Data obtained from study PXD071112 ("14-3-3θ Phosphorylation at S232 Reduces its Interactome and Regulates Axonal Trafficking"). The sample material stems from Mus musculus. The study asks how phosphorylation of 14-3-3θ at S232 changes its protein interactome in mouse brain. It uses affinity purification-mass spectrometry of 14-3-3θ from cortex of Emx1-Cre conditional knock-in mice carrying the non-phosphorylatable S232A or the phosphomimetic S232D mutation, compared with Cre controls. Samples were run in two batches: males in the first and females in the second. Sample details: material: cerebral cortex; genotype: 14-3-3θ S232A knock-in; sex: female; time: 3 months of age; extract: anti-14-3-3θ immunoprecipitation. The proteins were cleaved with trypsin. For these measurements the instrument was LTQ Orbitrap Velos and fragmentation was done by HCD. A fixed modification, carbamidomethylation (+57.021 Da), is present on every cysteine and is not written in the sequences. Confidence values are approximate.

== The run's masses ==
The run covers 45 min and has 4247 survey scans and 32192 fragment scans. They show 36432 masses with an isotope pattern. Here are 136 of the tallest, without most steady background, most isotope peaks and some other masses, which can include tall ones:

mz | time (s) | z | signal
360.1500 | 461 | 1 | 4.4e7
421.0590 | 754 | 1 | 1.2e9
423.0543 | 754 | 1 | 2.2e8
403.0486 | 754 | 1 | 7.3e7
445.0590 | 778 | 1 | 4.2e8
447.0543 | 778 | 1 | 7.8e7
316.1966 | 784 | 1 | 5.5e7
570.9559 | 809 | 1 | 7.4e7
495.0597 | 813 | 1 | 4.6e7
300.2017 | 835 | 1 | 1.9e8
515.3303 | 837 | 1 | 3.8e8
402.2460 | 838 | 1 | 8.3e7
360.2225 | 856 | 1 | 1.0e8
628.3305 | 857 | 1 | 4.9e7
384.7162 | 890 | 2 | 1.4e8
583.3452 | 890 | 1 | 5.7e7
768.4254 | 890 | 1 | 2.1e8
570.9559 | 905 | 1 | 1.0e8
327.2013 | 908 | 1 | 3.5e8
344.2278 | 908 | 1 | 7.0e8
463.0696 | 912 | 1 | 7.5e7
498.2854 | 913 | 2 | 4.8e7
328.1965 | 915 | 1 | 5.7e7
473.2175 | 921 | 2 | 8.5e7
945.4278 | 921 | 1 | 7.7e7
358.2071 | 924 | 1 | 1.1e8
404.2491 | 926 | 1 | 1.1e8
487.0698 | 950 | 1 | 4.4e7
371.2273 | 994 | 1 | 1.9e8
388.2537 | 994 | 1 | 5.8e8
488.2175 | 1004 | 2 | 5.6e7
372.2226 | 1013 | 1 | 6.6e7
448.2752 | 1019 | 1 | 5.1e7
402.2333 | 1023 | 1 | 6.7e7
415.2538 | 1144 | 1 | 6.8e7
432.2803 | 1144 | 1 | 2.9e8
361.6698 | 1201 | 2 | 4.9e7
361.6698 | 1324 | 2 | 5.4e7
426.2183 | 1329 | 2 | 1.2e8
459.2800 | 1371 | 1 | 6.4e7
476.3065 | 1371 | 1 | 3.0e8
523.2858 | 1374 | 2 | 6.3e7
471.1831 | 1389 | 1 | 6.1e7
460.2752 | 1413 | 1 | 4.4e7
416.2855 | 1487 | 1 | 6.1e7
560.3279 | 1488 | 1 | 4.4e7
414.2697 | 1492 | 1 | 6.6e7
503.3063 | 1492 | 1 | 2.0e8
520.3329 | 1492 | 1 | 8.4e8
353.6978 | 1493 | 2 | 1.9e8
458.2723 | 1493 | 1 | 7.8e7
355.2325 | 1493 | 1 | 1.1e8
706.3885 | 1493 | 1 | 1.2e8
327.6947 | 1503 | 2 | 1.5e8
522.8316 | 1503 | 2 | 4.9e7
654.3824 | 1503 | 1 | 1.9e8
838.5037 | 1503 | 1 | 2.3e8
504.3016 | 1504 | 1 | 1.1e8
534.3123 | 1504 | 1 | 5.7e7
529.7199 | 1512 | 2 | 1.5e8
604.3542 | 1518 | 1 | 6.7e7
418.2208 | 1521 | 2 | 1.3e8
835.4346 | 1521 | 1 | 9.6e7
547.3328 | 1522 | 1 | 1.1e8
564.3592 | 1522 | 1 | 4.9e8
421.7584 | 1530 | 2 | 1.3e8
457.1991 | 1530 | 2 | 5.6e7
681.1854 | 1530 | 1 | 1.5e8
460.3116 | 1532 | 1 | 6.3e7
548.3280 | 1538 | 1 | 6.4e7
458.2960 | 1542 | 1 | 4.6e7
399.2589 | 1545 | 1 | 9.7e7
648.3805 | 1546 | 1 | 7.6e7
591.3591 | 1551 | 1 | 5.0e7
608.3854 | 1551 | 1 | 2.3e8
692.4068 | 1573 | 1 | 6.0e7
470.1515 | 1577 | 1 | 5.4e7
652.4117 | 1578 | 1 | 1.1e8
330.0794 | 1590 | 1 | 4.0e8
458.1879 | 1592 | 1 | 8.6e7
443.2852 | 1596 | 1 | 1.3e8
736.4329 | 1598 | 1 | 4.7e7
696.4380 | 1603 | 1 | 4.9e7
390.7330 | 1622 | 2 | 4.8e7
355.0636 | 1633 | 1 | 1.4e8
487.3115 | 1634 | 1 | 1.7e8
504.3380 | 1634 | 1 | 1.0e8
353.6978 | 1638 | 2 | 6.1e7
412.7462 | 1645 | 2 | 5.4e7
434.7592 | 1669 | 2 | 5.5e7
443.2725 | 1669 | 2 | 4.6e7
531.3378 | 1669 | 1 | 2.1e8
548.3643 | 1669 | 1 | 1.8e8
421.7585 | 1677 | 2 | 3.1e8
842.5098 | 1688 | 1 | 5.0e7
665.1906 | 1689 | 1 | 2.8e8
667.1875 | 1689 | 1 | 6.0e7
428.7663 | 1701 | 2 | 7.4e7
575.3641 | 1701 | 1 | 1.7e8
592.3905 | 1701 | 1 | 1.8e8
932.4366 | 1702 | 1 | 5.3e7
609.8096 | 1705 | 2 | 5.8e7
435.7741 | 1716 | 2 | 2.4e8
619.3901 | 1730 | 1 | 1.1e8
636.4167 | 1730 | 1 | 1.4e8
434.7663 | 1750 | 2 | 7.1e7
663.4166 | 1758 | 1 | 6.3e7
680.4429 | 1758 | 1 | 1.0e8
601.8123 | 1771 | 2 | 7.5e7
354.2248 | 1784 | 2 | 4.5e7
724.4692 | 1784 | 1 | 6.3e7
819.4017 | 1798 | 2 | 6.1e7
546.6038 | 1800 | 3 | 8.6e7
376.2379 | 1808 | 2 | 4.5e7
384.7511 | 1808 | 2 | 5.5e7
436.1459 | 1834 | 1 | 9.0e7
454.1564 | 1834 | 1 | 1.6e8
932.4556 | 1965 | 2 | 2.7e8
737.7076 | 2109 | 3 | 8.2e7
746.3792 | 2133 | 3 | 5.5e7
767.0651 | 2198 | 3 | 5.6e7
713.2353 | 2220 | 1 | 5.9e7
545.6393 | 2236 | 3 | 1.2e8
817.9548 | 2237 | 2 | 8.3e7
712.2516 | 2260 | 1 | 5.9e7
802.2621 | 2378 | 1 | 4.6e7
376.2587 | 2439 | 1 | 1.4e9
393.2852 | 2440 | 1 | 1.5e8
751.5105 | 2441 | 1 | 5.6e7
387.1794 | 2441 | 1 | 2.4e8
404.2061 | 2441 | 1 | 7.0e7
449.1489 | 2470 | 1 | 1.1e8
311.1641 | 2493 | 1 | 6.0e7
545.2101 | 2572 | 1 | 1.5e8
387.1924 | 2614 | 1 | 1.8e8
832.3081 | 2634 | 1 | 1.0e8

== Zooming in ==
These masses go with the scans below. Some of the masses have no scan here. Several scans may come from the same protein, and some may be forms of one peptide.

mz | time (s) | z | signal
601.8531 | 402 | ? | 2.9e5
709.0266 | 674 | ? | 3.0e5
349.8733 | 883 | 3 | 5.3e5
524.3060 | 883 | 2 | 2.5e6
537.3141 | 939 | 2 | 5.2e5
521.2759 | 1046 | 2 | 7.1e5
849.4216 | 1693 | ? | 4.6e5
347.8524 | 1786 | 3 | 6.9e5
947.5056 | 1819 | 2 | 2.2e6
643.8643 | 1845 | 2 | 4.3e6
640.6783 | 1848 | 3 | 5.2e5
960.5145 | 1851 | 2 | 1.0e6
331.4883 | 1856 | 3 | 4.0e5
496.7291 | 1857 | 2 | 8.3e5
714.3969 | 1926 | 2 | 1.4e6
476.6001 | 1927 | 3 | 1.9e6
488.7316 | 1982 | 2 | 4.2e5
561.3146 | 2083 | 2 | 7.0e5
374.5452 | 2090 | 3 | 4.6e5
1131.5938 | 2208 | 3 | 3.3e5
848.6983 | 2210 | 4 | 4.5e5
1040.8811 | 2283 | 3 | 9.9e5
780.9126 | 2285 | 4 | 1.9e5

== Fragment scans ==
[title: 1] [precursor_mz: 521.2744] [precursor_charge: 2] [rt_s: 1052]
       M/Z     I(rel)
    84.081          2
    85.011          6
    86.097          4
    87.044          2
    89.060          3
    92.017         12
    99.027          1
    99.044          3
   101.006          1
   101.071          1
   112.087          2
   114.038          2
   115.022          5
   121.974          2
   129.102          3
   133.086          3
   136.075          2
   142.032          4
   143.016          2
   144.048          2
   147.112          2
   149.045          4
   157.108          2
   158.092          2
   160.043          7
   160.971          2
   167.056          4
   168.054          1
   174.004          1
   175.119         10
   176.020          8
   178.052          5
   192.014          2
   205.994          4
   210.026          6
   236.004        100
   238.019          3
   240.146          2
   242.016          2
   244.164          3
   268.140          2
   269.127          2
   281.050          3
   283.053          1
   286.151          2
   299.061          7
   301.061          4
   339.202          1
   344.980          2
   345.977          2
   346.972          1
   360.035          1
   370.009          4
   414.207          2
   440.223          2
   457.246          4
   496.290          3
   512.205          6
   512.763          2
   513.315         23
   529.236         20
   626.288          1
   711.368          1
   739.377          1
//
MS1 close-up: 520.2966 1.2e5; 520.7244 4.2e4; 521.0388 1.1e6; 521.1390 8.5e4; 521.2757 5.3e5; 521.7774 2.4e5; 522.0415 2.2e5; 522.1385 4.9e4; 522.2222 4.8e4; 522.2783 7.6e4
Peptide candidates: {"RQEDPLQR": "98%"}
From: SRC kinase signaling inhibitor 1 (Srcin1, Q9QWI6)
Matched peaks: y1 = 175.119, y4 = 513.315, b3 = 414.207, b4 = 529.236, b5 = 626.288, b6 = 739.377, y1-H2O = 157.108, y1-NH3 = 158.092, y2-NH3 = 286.151, y4-NH3 = 496.290, b2-NH3 = 268.140, b4-NH3 = 512.205, prec-NH3^2+ = 512.763, int. PLQ = 339.202, Imm-L/I = 86.097, Imm-Q = 101.071, Imm-R-NH3 = 112.087

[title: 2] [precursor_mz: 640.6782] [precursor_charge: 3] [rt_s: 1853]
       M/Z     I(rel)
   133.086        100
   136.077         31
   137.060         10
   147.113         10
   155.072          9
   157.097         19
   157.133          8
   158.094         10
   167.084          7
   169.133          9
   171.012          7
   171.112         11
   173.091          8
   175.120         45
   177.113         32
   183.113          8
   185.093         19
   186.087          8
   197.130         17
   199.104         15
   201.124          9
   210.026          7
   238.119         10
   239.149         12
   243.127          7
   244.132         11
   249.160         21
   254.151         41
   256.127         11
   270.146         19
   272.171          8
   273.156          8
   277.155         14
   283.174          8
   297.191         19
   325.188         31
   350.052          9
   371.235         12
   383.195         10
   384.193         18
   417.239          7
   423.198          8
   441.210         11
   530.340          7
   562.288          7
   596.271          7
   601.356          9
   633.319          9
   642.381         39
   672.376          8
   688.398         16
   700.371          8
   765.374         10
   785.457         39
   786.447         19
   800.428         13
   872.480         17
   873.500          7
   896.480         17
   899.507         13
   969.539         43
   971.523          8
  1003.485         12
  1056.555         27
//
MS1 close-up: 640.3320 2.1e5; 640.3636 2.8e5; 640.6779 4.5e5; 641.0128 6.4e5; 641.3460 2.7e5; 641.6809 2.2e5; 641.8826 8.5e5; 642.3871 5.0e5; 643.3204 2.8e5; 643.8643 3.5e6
Peptide candidates: {"[Delta:H(2)C(2)]-LGGAPTGQGVSPSPSAILER": "90%"}
From: SRC kinase signaling inhibitor 1 (Srcin1, Q9QWI6)
Matched peaks: y1 = 175.120, y3 = 417.239, y5 = 601.356, y6 = 688.398, y7 = 785.457, y8 = 872.480, y9 = 969.539, y10 = 1056.555, b2 = 197.130, b3 = 254.151, b4 = 325.188, b9 = 765.374, y1-NH3 = 158.094, b7-H2O = 562.288, a2 = 169.133, a4 = 297.191, int. GGA = 186.087, int. PTG-H2O = 238.119, int. GVS = 244.132, int. PTG = 256.127, int. APT = 270.146, int. PTGQG = 441.210

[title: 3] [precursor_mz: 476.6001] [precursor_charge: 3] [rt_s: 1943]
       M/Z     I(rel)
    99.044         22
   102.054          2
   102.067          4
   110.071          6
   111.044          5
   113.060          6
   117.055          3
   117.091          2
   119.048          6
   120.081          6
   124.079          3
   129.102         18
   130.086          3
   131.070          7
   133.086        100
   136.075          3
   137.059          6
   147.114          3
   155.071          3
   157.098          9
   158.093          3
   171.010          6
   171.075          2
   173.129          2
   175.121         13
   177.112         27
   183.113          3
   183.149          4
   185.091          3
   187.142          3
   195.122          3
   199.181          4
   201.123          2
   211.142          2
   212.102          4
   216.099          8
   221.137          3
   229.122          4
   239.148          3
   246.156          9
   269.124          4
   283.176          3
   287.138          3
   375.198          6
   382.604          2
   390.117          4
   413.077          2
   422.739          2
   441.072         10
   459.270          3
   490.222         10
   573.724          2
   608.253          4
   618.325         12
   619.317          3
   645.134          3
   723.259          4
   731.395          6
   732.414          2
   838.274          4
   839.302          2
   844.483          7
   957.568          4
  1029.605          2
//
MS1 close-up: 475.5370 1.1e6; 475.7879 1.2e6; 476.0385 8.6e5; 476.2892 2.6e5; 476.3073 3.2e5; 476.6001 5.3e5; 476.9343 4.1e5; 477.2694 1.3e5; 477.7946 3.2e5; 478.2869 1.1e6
Peptide candidates: {"SPNTAILIKDEAR": "99%"}
From: SRC kinase signaling inhibitor 1 (Srcin1, Q9QWI6)
Matched peaks: y1 = 175.121, y2 = 246.156, y3 = 375.198, y4 = 490.222, y5 = 618.325, y6 = 731.395, y7 = 844.483, y8 = 957.568, b2 = 185.091, y1-NH3 = 158.093, a2 = 157.098, Imm-E = 102.054

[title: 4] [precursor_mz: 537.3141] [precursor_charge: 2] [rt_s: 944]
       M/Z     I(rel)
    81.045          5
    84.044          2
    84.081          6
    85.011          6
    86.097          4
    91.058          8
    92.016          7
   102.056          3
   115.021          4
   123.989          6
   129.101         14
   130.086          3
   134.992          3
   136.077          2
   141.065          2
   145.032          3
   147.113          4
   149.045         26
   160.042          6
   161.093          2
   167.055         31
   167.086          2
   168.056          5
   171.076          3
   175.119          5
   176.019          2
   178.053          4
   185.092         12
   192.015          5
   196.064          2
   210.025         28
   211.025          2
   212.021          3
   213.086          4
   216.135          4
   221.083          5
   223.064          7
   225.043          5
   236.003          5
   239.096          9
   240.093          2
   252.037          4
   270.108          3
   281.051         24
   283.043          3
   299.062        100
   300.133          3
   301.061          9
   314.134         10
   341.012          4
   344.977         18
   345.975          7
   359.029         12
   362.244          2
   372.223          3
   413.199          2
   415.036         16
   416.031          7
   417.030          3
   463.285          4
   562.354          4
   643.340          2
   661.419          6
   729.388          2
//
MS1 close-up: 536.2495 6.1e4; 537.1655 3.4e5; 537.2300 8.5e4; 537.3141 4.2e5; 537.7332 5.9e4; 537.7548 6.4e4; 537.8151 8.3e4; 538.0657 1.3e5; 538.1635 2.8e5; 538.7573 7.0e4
Peptide candidates: {"[Delta:H(2)C(2)]-TGEVVVTSKK": "35%"}
From: SRC kinase signaling inhibitor 1 (Srcin1, Q9QWI6), if the peptide is right
Matched peaks: y1 = 147.113, y3 = 362.244, y4 = 463.285, y5 = 562.354, y6 = 661.419, b2 = 185.092, b3 = 314.134, b4 = 413.199, y1-H2O = 129.101, y1-NH3 = 130.086, Imm-E-H2O = 84.044, Imm-K-NH3 = 84.081, Imm-E = 102.056

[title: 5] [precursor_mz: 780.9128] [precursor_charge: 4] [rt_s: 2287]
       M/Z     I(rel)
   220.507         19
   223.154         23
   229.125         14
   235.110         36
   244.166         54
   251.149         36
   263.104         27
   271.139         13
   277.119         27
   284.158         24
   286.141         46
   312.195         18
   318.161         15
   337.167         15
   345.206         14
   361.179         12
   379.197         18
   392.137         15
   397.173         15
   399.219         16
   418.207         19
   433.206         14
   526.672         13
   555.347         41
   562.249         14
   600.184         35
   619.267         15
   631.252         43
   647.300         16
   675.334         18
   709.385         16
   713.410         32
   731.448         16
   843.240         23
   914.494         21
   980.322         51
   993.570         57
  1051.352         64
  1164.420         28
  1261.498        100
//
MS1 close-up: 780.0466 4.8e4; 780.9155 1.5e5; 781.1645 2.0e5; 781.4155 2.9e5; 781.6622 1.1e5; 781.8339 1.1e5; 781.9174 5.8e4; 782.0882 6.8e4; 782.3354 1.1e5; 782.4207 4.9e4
Peptide candidates: {"GLDFEIPPPSPPLNLHELSGPAEGTPLTPK": "60%"}
From: SRC kinase signaling inhibitor 1 (Srcin1, Q9QWI6), if the peptide is right
Matched peaks: y2 = 244.166, y5 = 555.347, y7 = 713.410, b3 = 286.141, b4 = 433.206, b5 = 562.249, b6 = 675.334, int. PPPS = 379.197

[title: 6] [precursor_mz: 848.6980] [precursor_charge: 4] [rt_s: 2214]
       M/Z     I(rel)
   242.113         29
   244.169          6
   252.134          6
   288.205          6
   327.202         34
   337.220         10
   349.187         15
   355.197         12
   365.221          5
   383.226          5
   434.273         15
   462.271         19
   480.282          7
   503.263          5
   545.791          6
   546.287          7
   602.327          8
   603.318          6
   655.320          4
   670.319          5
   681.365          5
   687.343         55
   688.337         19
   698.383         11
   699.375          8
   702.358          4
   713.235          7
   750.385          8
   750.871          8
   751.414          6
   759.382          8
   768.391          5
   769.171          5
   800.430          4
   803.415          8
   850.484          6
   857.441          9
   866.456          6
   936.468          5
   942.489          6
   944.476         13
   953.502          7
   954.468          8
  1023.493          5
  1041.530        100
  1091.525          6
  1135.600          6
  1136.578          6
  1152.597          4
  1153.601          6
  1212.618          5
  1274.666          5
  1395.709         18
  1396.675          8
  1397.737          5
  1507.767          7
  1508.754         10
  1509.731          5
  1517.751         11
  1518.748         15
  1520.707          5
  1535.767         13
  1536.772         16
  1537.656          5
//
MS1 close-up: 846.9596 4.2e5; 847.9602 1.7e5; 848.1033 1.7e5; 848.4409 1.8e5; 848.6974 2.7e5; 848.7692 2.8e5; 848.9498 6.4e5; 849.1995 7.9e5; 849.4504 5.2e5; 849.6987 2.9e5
Peptide candidates: {"RLNNLSPASHLASSSPPPGLPSGLPSGLPSGSPSR": "90%"}
From: SRC kinase signaling inhibitor 1 (Srcin1, Q9QWI6)
Matched peaks: y5 = 503.263, y5^2+ = 252.134, y7 = 687.343, y8 = 800.430, y9 = 857.441, y10 = 944.476, y11 = 1041.530, y15 = 1395.709, y28^3+ = 866.456, b6 = 698.383, b9 = 953.502, b10^2+ = 545.791, b11^2+ = 602.327, b13^2+ = 681.365, b15 = 1535.767, b15^2+ = 768.391, b19^2+ = 942.489, y7-NH3 = 670.319, b15-NH3 = 1518.748, b15-H2O^2+ = 759.382, b32-NH3^2+ = 1508.754, int. PSG = 242.113, int. PPPG = 349.187, int. GLPS = 355.197, int. PPPGL = 462.271, b15 13C = 1536.772

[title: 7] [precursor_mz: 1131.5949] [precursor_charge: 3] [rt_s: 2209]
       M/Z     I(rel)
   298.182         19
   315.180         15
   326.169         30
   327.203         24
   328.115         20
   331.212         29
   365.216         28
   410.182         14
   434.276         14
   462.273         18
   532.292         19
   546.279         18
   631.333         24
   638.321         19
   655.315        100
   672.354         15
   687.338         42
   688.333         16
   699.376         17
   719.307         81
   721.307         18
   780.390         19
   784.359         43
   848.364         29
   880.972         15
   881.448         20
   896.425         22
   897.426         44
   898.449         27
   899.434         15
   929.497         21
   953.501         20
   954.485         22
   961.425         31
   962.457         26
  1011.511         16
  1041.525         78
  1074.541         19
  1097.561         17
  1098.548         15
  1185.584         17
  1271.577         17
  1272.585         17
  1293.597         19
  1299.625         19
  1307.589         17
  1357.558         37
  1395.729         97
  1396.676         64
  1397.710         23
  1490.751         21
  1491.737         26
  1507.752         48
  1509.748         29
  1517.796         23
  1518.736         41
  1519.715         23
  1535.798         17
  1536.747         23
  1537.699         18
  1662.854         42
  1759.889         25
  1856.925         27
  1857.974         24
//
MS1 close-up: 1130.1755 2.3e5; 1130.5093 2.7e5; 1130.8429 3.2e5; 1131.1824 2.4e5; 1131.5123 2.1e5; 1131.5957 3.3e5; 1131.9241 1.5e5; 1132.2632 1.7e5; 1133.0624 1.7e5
Peptide candidates: {"RLN[Deamidated]NLSPASHLASSSPPPGLPSGLPSGLPSGSPSR": "45%", "RLNN[Deamidated]LSPASHLASSSPPPGLPSGLPSGLPSGSPSR": "40%"}
The site of the modification is ambiguous.
From: SRC kinase signaling inhibitor 1 (Srcin1, Q9QWI6)
Matched peaks, assuming the first: y7 = 687.338, y11 = 1041.525, y15 = 1395.729, y18 = 1662.854, y19 = 1759.889, b6 = 699.376, b9 = 954.485, b10^2+ = 546.279, b15 = 1536.747, b32^2+ = 1517.796, b10-NH3 = 1074.541, b15-H2O = 1518.736, b15-NH3 = 1519.715, int. PPGL = 365.216

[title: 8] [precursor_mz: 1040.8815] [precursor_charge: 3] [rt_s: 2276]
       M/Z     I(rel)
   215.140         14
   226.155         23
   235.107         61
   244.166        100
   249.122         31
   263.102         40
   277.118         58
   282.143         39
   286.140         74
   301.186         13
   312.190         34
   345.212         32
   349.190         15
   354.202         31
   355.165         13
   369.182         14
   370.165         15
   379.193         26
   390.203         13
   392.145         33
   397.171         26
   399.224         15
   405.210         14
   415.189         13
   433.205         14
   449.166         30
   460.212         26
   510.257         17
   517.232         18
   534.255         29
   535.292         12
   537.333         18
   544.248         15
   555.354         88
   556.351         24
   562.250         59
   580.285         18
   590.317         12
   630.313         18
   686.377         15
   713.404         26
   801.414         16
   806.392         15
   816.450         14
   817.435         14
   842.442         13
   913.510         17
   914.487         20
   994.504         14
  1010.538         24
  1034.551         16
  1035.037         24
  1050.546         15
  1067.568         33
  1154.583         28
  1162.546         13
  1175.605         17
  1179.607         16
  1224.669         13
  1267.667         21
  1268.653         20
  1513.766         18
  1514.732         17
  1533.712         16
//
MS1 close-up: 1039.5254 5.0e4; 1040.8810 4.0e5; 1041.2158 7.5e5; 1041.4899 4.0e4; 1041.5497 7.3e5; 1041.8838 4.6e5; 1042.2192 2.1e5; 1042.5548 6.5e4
Peptide candidates: {"GLDFEIPPPSPPLNLHELSGPAEGTPLTPK": "90%"}
From: SRC kinase signaling inhibitor 1 (Srcin1, Q9QWI6)
Matched peaks: y2 = 244.166, y3 = 345.212, y5 = 555.354, y9 = 913.510, y10 = 1010.538, y11 = 1067.568, y12 = 1154.583, y13 = 1267.667, y20^2+ = 1034.551, b3 = 286.140, b4 = 433.205, b5 = 562.250, y2-H2O = 226.155, y5-H2O = 537.333, y11-NH3 = 1050.546, b4-H2O = 415.189, b5-H2O = 544.248, a4 = 405.210, a5 = 534.255, int. PPS = 282.143, int. TPL = 312.190, int. PPPS = 379.193, int. FEI = 390.203, int. DFE = 392.145

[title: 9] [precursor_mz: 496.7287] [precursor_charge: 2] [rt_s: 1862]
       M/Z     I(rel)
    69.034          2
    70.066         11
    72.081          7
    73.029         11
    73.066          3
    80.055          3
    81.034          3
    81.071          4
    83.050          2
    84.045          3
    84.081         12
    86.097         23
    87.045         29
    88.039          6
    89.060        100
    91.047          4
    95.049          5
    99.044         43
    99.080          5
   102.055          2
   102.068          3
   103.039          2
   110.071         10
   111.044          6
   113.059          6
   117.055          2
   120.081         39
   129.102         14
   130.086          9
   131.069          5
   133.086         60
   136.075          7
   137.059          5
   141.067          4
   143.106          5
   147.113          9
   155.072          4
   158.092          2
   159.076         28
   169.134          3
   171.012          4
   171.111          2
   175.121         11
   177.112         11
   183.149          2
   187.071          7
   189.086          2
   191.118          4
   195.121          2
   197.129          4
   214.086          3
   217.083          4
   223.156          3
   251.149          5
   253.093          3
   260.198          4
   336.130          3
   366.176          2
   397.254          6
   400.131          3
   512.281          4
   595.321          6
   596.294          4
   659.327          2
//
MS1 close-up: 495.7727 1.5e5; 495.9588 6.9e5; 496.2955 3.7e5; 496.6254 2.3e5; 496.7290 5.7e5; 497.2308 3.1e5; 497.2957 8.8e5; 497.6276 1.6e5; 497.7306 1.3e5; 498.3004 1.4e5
Peptide candidates: {"DAFM[Oxidation]DHLK": "99%"}
From: SRC kinase signaling inhibitor 1 (Srcin1, Q9QWI6)
Matched peaks: y1 = 147.113, y2 = 260.198, y3 = 397.254, y4 = 512.281, y5 = 659.327, b2 = 187.071, y1-H2O = 129.102, y1-NH3 = 130.086, y5-CH4SO = 595.321, a1 = 88.039, a2 = 159.076, int. DHL = 366.176, int. M[Oxidation]DH = 400.131, Imm-K-NH3 = 84.081, Imm-L/I = 86.097, Imm-H = 110.071, Imm-F = 120.081

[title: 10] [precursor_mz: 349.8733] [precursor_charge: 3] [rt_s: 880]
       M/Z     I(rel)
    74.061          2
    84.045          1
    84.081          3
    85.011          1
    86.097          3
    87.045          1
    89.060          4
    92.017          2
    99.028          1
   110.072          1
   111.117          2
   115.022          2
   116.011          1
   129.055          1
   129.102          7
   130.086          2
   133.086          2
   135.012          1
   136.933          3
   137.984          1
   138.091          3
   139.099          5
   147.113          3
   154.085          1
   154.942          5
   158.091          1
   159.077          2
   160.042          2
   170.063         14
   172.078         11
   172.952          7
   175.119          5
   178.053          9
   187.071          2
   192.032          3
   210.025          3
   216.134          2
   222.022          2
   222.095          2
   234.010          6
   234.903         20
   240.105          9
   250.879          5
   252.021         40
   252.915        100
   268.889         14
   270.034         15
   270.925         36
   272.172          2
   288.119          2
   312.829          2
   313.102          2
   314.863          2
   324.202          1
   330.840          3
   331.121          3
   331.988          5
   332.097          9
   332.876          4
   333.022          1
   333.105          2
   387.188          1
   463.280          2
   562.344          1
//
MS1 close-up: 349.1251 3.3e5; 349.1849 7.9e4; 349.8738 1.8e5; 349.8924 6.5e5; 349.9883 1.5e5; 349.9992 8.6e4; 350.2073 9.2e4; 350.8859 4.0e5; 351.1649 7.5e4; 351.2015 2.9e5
Peptide candidates: {"TGEVVVTSKK": "90%"}
From: SRC kinase signaling inhibitor 1 (Srcin1, Q9QWI6)
Matched peaks: y1 = 147.113, y1^2+ = 74.061, b2 = 159.077, b3 = 288.119, b4 = 387.188, y1-H2O = 129.102, y1-NH3 = 130.086, Imm-E-H2O = 84.045, Imm-K-NH3 = 84.081

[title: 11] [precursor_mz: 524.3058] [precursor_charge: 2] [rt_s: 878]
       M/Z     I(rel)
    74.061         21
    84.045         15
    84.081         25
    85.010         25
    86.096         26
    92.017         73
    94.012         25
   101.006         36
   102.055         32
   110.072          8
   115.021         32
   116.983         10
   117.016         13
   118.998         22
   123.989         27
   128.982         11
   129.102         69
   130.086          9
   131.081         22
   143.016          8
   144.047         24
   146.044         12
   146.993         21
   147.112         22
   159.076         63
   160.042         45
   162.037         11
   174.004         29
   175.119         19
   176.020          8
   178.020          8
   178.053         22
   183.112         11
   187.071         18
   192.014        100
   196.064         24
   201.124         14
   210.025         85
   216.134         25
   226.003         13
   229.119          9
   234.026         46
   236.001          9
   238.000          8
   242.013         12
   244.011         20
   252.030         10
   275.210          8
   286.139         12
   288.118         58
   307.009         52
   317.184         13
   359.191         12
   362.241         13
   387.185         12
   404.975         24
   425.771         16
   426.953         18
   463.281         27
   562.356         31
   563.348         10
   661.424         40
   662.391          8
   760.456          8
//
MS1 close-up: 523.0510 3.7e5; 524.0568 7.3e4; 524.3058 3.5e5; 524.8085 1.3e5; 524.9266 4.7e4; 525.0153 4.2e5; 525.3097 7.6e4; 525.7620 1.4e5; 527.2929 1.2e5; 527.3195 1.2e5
The same neutral mass as scan 10, in a different charge state and at about the same time. The peaks in common include scan 10's b2, b3, b4 and y1.
Peptide candidates: {"TGEVVVTSKK": "99%"}
From: SRC kinase signaling inhibitor 1 (Srcin1, Q9QWI6)
Matched peaks: y1 = 147.112, y2 = 275.210, y3 = 362.241, y5 = 562.356, y6 = 661.424, b2 = 159.076, b3 = 288.118, b4 = 387.185, y1-H2O = 129.102, y1-NH3 = 130.086, a1 = 74.061, a2 = 131.081, a4 = 359.191, int. GEV = 286.139, int. TSK = 317.184, Imm-E-H2O = 84.045, Imm-K-NH3 = 84.081, Imm-E = 102.055

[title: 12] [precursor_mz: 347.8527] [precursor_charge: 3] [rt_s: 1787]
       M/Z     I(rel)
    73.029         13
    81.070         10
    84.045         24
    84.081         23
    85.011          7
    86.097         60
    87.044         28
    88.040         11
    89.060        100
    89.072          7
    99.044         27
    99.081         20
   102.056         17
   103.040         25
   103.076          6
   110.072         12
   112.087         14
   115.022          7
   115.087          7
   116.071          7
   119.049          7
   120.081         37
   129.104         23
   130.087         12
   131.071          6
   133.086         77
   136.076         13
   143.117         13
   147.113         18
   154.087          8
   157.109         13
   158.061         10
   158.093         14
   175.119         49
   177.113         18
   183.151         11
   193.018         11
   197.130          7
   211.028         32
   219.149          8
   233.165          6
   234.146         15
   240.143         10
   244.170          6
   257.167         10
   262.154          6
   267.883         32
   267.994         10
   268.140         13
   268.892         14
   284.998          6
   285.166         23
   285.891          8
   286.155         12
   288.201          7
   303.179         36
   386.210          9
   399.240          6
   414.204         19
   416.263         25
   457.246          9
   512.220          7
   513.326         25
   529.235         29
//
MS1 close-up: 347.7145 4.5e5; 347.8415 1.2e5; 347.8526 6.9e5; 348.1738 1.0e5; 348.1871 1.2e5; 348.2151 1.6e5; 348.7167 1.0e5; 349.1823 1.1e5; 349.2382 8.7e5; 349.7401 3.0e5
Same neutral mass as scan 1, at another charge, but 12 min later. The peaks in common include scan 1's b3, b4 and y1.
Peptide candidates: {"RQEDPLQR": "99%"}
From: SRC kinase signaling inhibitor 1 (Srcin1, Q9QWI6)
Matched peaks: y1 = 175.119, y2 = 303.179, y3 = 416.263, b2 = 285.166, b3 = 414.204, b4 = 529.235, y1-H2O = 157.109, y1-NH3 = 158.093, y2-NH3 = 286.155, y3-NH3 = 399.240, b2-NH3 = 268.140, b4-NH3 = 512.220, a3 = 386.210, Imm-E-H2O = 84.045, Imm-L/I = 86.097, Imm-D = 88.040, Imm-E = 102.056, Imm-R-NH3 = 112.087

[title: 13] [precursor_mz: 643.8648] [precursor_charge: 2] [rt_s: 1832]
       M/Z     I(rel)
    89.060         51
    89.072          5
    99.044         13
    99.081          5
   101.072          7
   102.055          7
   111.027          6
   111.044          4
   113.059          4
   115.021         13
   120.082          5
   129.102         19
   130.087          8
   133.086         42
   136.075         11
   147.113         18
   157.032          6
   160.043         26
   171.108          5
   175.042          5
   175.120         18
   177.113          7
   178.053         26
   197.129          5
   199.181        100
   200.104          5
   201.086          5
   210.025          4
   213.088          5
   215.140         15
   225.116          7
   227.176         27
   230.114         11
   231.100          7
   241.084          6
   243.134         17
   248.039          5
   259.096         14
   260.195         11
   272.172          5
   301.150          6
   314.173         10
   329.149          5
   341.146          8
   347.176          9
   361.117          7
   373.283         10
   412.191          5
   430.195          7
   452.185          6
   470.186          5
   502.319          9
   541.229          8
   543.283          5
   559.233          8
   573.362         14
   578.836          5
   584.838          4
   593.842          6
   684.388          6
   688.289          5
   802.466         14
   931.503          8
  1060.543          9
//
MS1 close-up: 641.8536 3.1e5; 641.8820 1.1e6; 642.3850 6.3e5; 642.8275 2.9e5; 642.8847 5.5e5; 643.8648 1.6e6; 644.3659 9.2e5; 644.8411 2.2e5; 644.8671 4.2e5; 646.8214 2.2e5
Peptide candidates: {"LLEETQAELLK": "99%"}
From: SRC kinase signaling inhibitor 1 (Srcin1, Q9QWI6)
Matched peaks: y1 = 147.113, y2 = 260.195, y3 = 373.283, y4 = 502.319, y5 = 573.362, y7 = 802.466, y8 = 931.503, y9 = 1060.543, b2 = 227.176, y1-H2O = 129.102, y1-NH3 = 130.087, y6-NH3 = 684.388, a2 = 199.181, int. TQA = 301.150, int. AEL = 314.173, int. ETQA = 430.195, Imm-Q = 101.072, Imm-E = 102.055

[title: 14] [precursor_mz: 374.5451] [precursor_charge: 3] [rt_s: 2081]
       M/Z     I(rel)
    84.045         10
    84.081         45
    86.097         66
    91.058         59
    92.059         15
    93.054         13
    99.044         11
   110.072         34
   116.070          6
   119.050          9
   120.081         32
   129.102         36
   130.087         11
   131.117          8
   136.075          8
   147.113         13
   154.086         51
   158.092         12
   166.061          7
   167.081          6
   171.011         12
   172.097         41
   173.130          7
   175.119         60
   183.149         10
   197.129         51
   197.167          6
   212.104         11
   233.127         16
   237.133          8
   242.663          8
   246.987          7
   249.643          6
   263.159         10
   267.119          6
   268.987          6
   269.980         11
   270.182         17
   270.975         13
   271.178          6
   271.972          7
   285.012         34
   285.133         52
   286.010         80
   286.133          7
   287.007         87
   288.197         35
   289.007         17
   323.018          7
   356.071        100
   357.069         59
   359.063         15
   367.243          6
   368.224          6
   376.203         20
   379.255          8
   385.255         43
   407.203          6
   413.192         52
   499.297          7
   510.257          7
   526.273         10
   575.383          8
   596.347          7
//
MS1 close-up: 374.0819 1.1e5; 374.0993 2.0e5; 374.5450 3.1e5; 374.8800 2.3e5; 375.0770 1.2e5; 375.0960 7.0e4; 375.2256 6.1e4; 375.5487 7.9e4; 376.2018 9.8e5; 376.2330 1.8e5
Peptide candidates: {"FHQIPNPLR": "99%"}
From: Voltage-gated inwardly rectifying potassium channel KCNH2 (Kcnh2, O35219) (or a close relative)
Matched peaks: y1 = 175.119, y2 = 288.197, y3 = 385.255, y4 = 499.297, y5 = 596.347, b2 = 285.133, b3 = 413.192, b4 = 526.273, y1-NH3 = 158.092, y2-NH3 = 271.178, y3-H2O = 367.243, y3-NH3 = 368.224, b2-H2O = 267.119, Imm-Q-NH3 = 84.045, Imm-L/I = 86.097, Imm-H = 110.072, Imm-F = 120.081

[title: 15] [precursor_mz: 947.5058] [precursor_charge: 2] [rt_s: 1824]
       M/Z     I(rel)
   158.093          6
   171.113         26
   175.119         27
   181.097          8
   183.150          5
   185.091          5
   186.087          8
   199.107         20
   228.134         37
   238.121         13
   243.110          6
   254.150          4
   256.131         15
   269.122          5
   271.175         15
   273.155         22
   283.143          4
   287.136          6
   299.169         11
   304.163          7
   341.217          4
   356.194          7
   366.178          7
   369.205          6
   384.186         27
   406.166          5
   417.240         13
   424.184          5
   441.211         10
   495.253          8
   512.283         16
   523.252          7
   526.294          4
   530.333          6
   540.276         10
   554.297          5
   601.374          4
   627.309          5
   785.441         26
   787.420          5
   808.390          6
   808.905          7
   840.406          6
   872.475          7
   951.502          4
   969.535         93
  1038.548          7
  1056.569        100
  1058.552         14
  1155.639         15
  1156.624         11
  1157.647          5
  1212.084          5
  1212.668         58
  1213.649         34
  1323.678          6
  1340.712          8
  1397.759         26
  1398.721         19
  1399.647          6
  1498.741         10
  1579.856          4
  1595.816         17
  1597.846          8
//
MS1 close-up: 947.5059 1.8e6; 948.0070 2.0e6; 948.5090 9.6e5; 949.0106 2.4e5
Against scan 2, this peptide measures about 26.02 Da lighter. Recurring here: scan 2's y1, y3, y7, y8, y9 and y10. Moved by the same mass: that scan's b2 to 171.113, b3 to 228.134, b4 to 299.169.
Peptide candidates: {"LGGAPTGQGVSPSPSAILER": "99%"}
From: SRC kinase signaling inhibitor 1 (Srcin1, Q9QWI6)
Matched peaks: y1 = 175.119, y2 = 304.163, y3 = 417.240, y4 = 530.333, y5 = 601.374, y7 = 785.441, y8 = 872.475, y9 = 969.535, y10 = 1056.569, y11 = 1155.639, y12 = 1212.668, y13 = 1340.712, y14 = 1397.759, y16 = 1595.816, b2 = 171.113, b3 = 228.134, b4 = 299.169, b7 = 554.297, y1-NH3 = 158.093, y2-NH3 = 287.136, y10-H2O = 1038.548, y13-NH3 = 1323.678, a4 = 271.175, int. PT-H2O = 181.097, int. SP = 185.091, int. GQ = 186.087, int. PT = 199.107, int. GQG = 243.110, int. PTG = 256.131, int. PTGQ = 384.186, int. PTGQG = 441.211, int. PTGQGV = 540.276

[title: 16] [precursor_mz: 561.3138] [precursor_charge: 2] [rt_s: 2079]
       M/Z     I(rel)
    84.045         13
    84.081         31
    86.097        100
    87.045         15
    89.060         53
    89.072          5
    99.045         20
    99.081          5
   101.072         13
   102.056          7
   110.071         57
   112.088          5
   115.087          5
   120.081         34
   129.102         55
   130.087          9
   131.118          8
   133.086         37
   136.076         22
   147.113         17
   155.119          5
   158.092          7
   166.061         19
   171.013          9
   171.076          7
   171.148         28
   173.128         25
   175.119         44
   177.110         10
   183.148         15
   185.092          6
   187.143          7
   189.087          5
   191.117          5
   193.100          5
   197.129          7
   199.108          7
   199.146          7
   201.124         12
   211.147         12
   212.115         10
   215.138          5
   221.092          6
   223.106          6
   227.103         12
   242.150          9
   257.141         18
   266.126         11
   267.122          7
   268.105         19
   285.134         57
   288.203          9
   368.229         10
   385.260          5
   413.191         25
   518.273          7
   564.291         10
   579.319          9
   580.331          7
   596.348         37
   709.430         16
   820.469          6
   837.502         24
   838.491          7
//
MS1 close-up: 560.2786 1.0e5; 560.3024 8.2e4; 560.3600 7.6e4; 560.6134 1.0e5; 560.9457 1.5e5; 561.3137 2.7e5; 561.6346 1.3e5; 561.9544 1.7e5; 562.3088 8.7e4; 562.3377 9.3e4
The same neutral mass as scan 14, at another charge and at about the same time. Shared peaks include scan 14's b2, b3, y1, y2, y3 and y5.
Peptide candidates: {"FHQIPNPLR": "99%"}
From: Voltage-gated inwardly rectifying potassium channel KCNH2 (Kcnh2, O35219) (or a close relative)
Matched peaks: y1 = 175.119, y2 = 288.203, y3 = 385.260, y5 = 596.348, y6 = 709.430, y7 = 837.502, b2 = 285.134, b3 = 413.191, y1-NH3 = 158.092, y3-NH3 = 368.229, y5-NH3 = 579.319, y7-NH3 = 820.469, b2-H2O = 267.122, a2 = 257.141, int. QI = 242.150, int. HQ = 266.126, Imm-Q-NH3 = 84.045, Imm-L/I = 86.097, Imm-Q = 101.072, Imm-H = 110.071, Imm-R-NH3 = 112.088, Imm-F = 120.081

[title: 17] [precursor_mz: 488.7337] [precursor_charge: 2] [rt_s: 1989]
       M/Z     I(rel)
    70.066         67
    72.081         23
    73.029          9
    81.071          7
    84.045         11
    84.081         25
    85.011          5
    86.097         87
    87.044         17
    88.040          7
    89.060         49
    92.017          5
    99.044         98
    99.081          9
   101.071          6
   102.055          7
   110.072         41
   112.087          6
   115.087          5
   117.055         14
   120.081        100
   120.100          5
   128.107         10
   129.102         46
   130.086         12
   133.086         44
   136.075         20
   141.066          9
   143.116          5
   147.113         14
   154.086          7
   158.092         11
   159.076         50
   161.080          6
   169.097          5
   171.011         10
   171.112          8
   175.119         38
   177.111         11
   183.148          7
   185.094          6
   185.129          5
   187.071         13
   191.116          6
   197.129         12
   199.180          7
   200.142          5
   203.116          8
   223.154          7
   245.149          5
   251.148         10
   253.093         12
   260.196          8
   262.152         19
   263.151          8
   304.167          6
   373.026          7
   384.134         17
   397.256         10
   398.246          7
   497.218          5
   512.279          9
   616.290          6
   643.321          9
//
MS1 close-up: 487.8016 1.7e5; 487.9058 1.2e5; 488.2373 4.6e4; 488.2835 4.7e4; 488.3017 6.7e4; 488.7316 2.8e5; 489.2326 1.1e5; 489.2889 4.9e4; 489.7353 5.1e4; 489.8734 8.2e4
Relative to scan 9, this peptide measures about 15.99 Da lighter. The peaks in common include scan 9's b2, y1, y2, y3 and y4.
Peptide candidates: {"DAFMDHLK": "99%"}
From: SRC kinase signaling inhibitor 1 (Srcin1, Q9QWI6)
Matched peaks: y1 = 147.113, y2 = 260.196, y3 = 397.256, y4 = 512.279, y5 = 643.321, b2 = 187.071, y1-H2O = 129.102, y1-NH3 = 130.086, a1 = 88.040, a2 = 159.076, int. MDH = 384.134, int. MDHL = 497.218, Imm-K-NH3 = 84.081, Imm-L/I = 86.097, Imm-H = 110.072, Imm-F = 120.081

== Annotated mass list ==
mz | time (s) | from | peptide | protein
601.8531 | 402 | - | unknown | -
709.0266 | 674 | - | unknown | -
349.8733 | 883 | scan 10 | TGEVVVTSKK | Srcin1
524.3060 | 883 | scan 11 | TGEVVVTSKK | Srcin1
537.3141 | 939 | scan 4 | [Delta:H(2)C(2)]-TGEVVVTSKK (only a guess) | Srcin1, if the peptide is right
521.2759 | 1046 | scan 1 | RQEDPLQR | Srcin1
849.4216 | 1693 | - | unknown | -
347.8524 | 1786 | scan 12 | RQEDPLQR | Srcin1
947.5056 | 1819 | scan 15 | LGGAPTGQGVSPSPSAILER | Srcin1
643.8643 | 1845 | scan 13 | LLEETQAELLK | Srcin1
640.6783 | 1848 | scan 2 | [Delta:H(2)C(2)]-LGGAPTGQGVSPSPSAILER | Srcin1
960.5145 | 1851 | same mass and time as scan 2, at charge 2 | [Delta:H(2)C(2)]-LGGAPTGQGVSPSPSAILER | Srcin1
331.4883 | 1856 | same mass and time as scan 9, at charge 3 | DAFM[Oxidation]DHLK | Srcin1
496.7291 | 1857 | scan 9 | DAFM[Oxidation]DHLK | Srcin1
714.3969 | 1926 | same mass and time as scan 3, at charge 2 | SPNTAILIKDEAR | Srcin1
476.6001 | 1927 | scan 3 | SPNTAILIKDEAR | Srcin1
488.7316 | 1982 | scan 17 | DAFMDHLK | Srcin1
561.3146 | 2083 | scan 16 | FHQIPNPLR | Kcnh2 (or a close relative)
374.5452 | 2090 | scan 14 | FHQIPNPLR | Kcnh2 (or a close relative)
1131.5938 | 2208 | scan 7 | RLN[Deamidated]NLSPASHLASSSPPPGLPSGLPSGLPSGSPSR (site uncertain) | Srcin1
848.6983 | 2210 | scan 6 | RLNNLSPASHLASSSPPPGLPSGLPSGLPSGSPSR | Srcin1
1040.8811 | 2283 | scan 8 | GLDFEIPPPSPPLNLHELSGPAEGTPLTPK | Srcin1
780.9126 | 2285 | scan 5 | GLDFEIPPPSPPLNLHELSGPAEGTPLTPK (uncertain) | Srcin1, if the peptide is right

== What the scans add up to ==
- Scans 1, 2, 3, 6, 7, 8, 9, 10, 11, 12, 13, 15 and 17: 8 peptides of SRC kinase signaling inhibitor 1 (Srcin1, Q9QWI6). These scans cover residues 115-122, 293-305, 361-395, 420-439, 770-777, 924-953, 1000-1010 and 1091-1100 of its 1250 residues. Scans 4 and 5 may belong here too.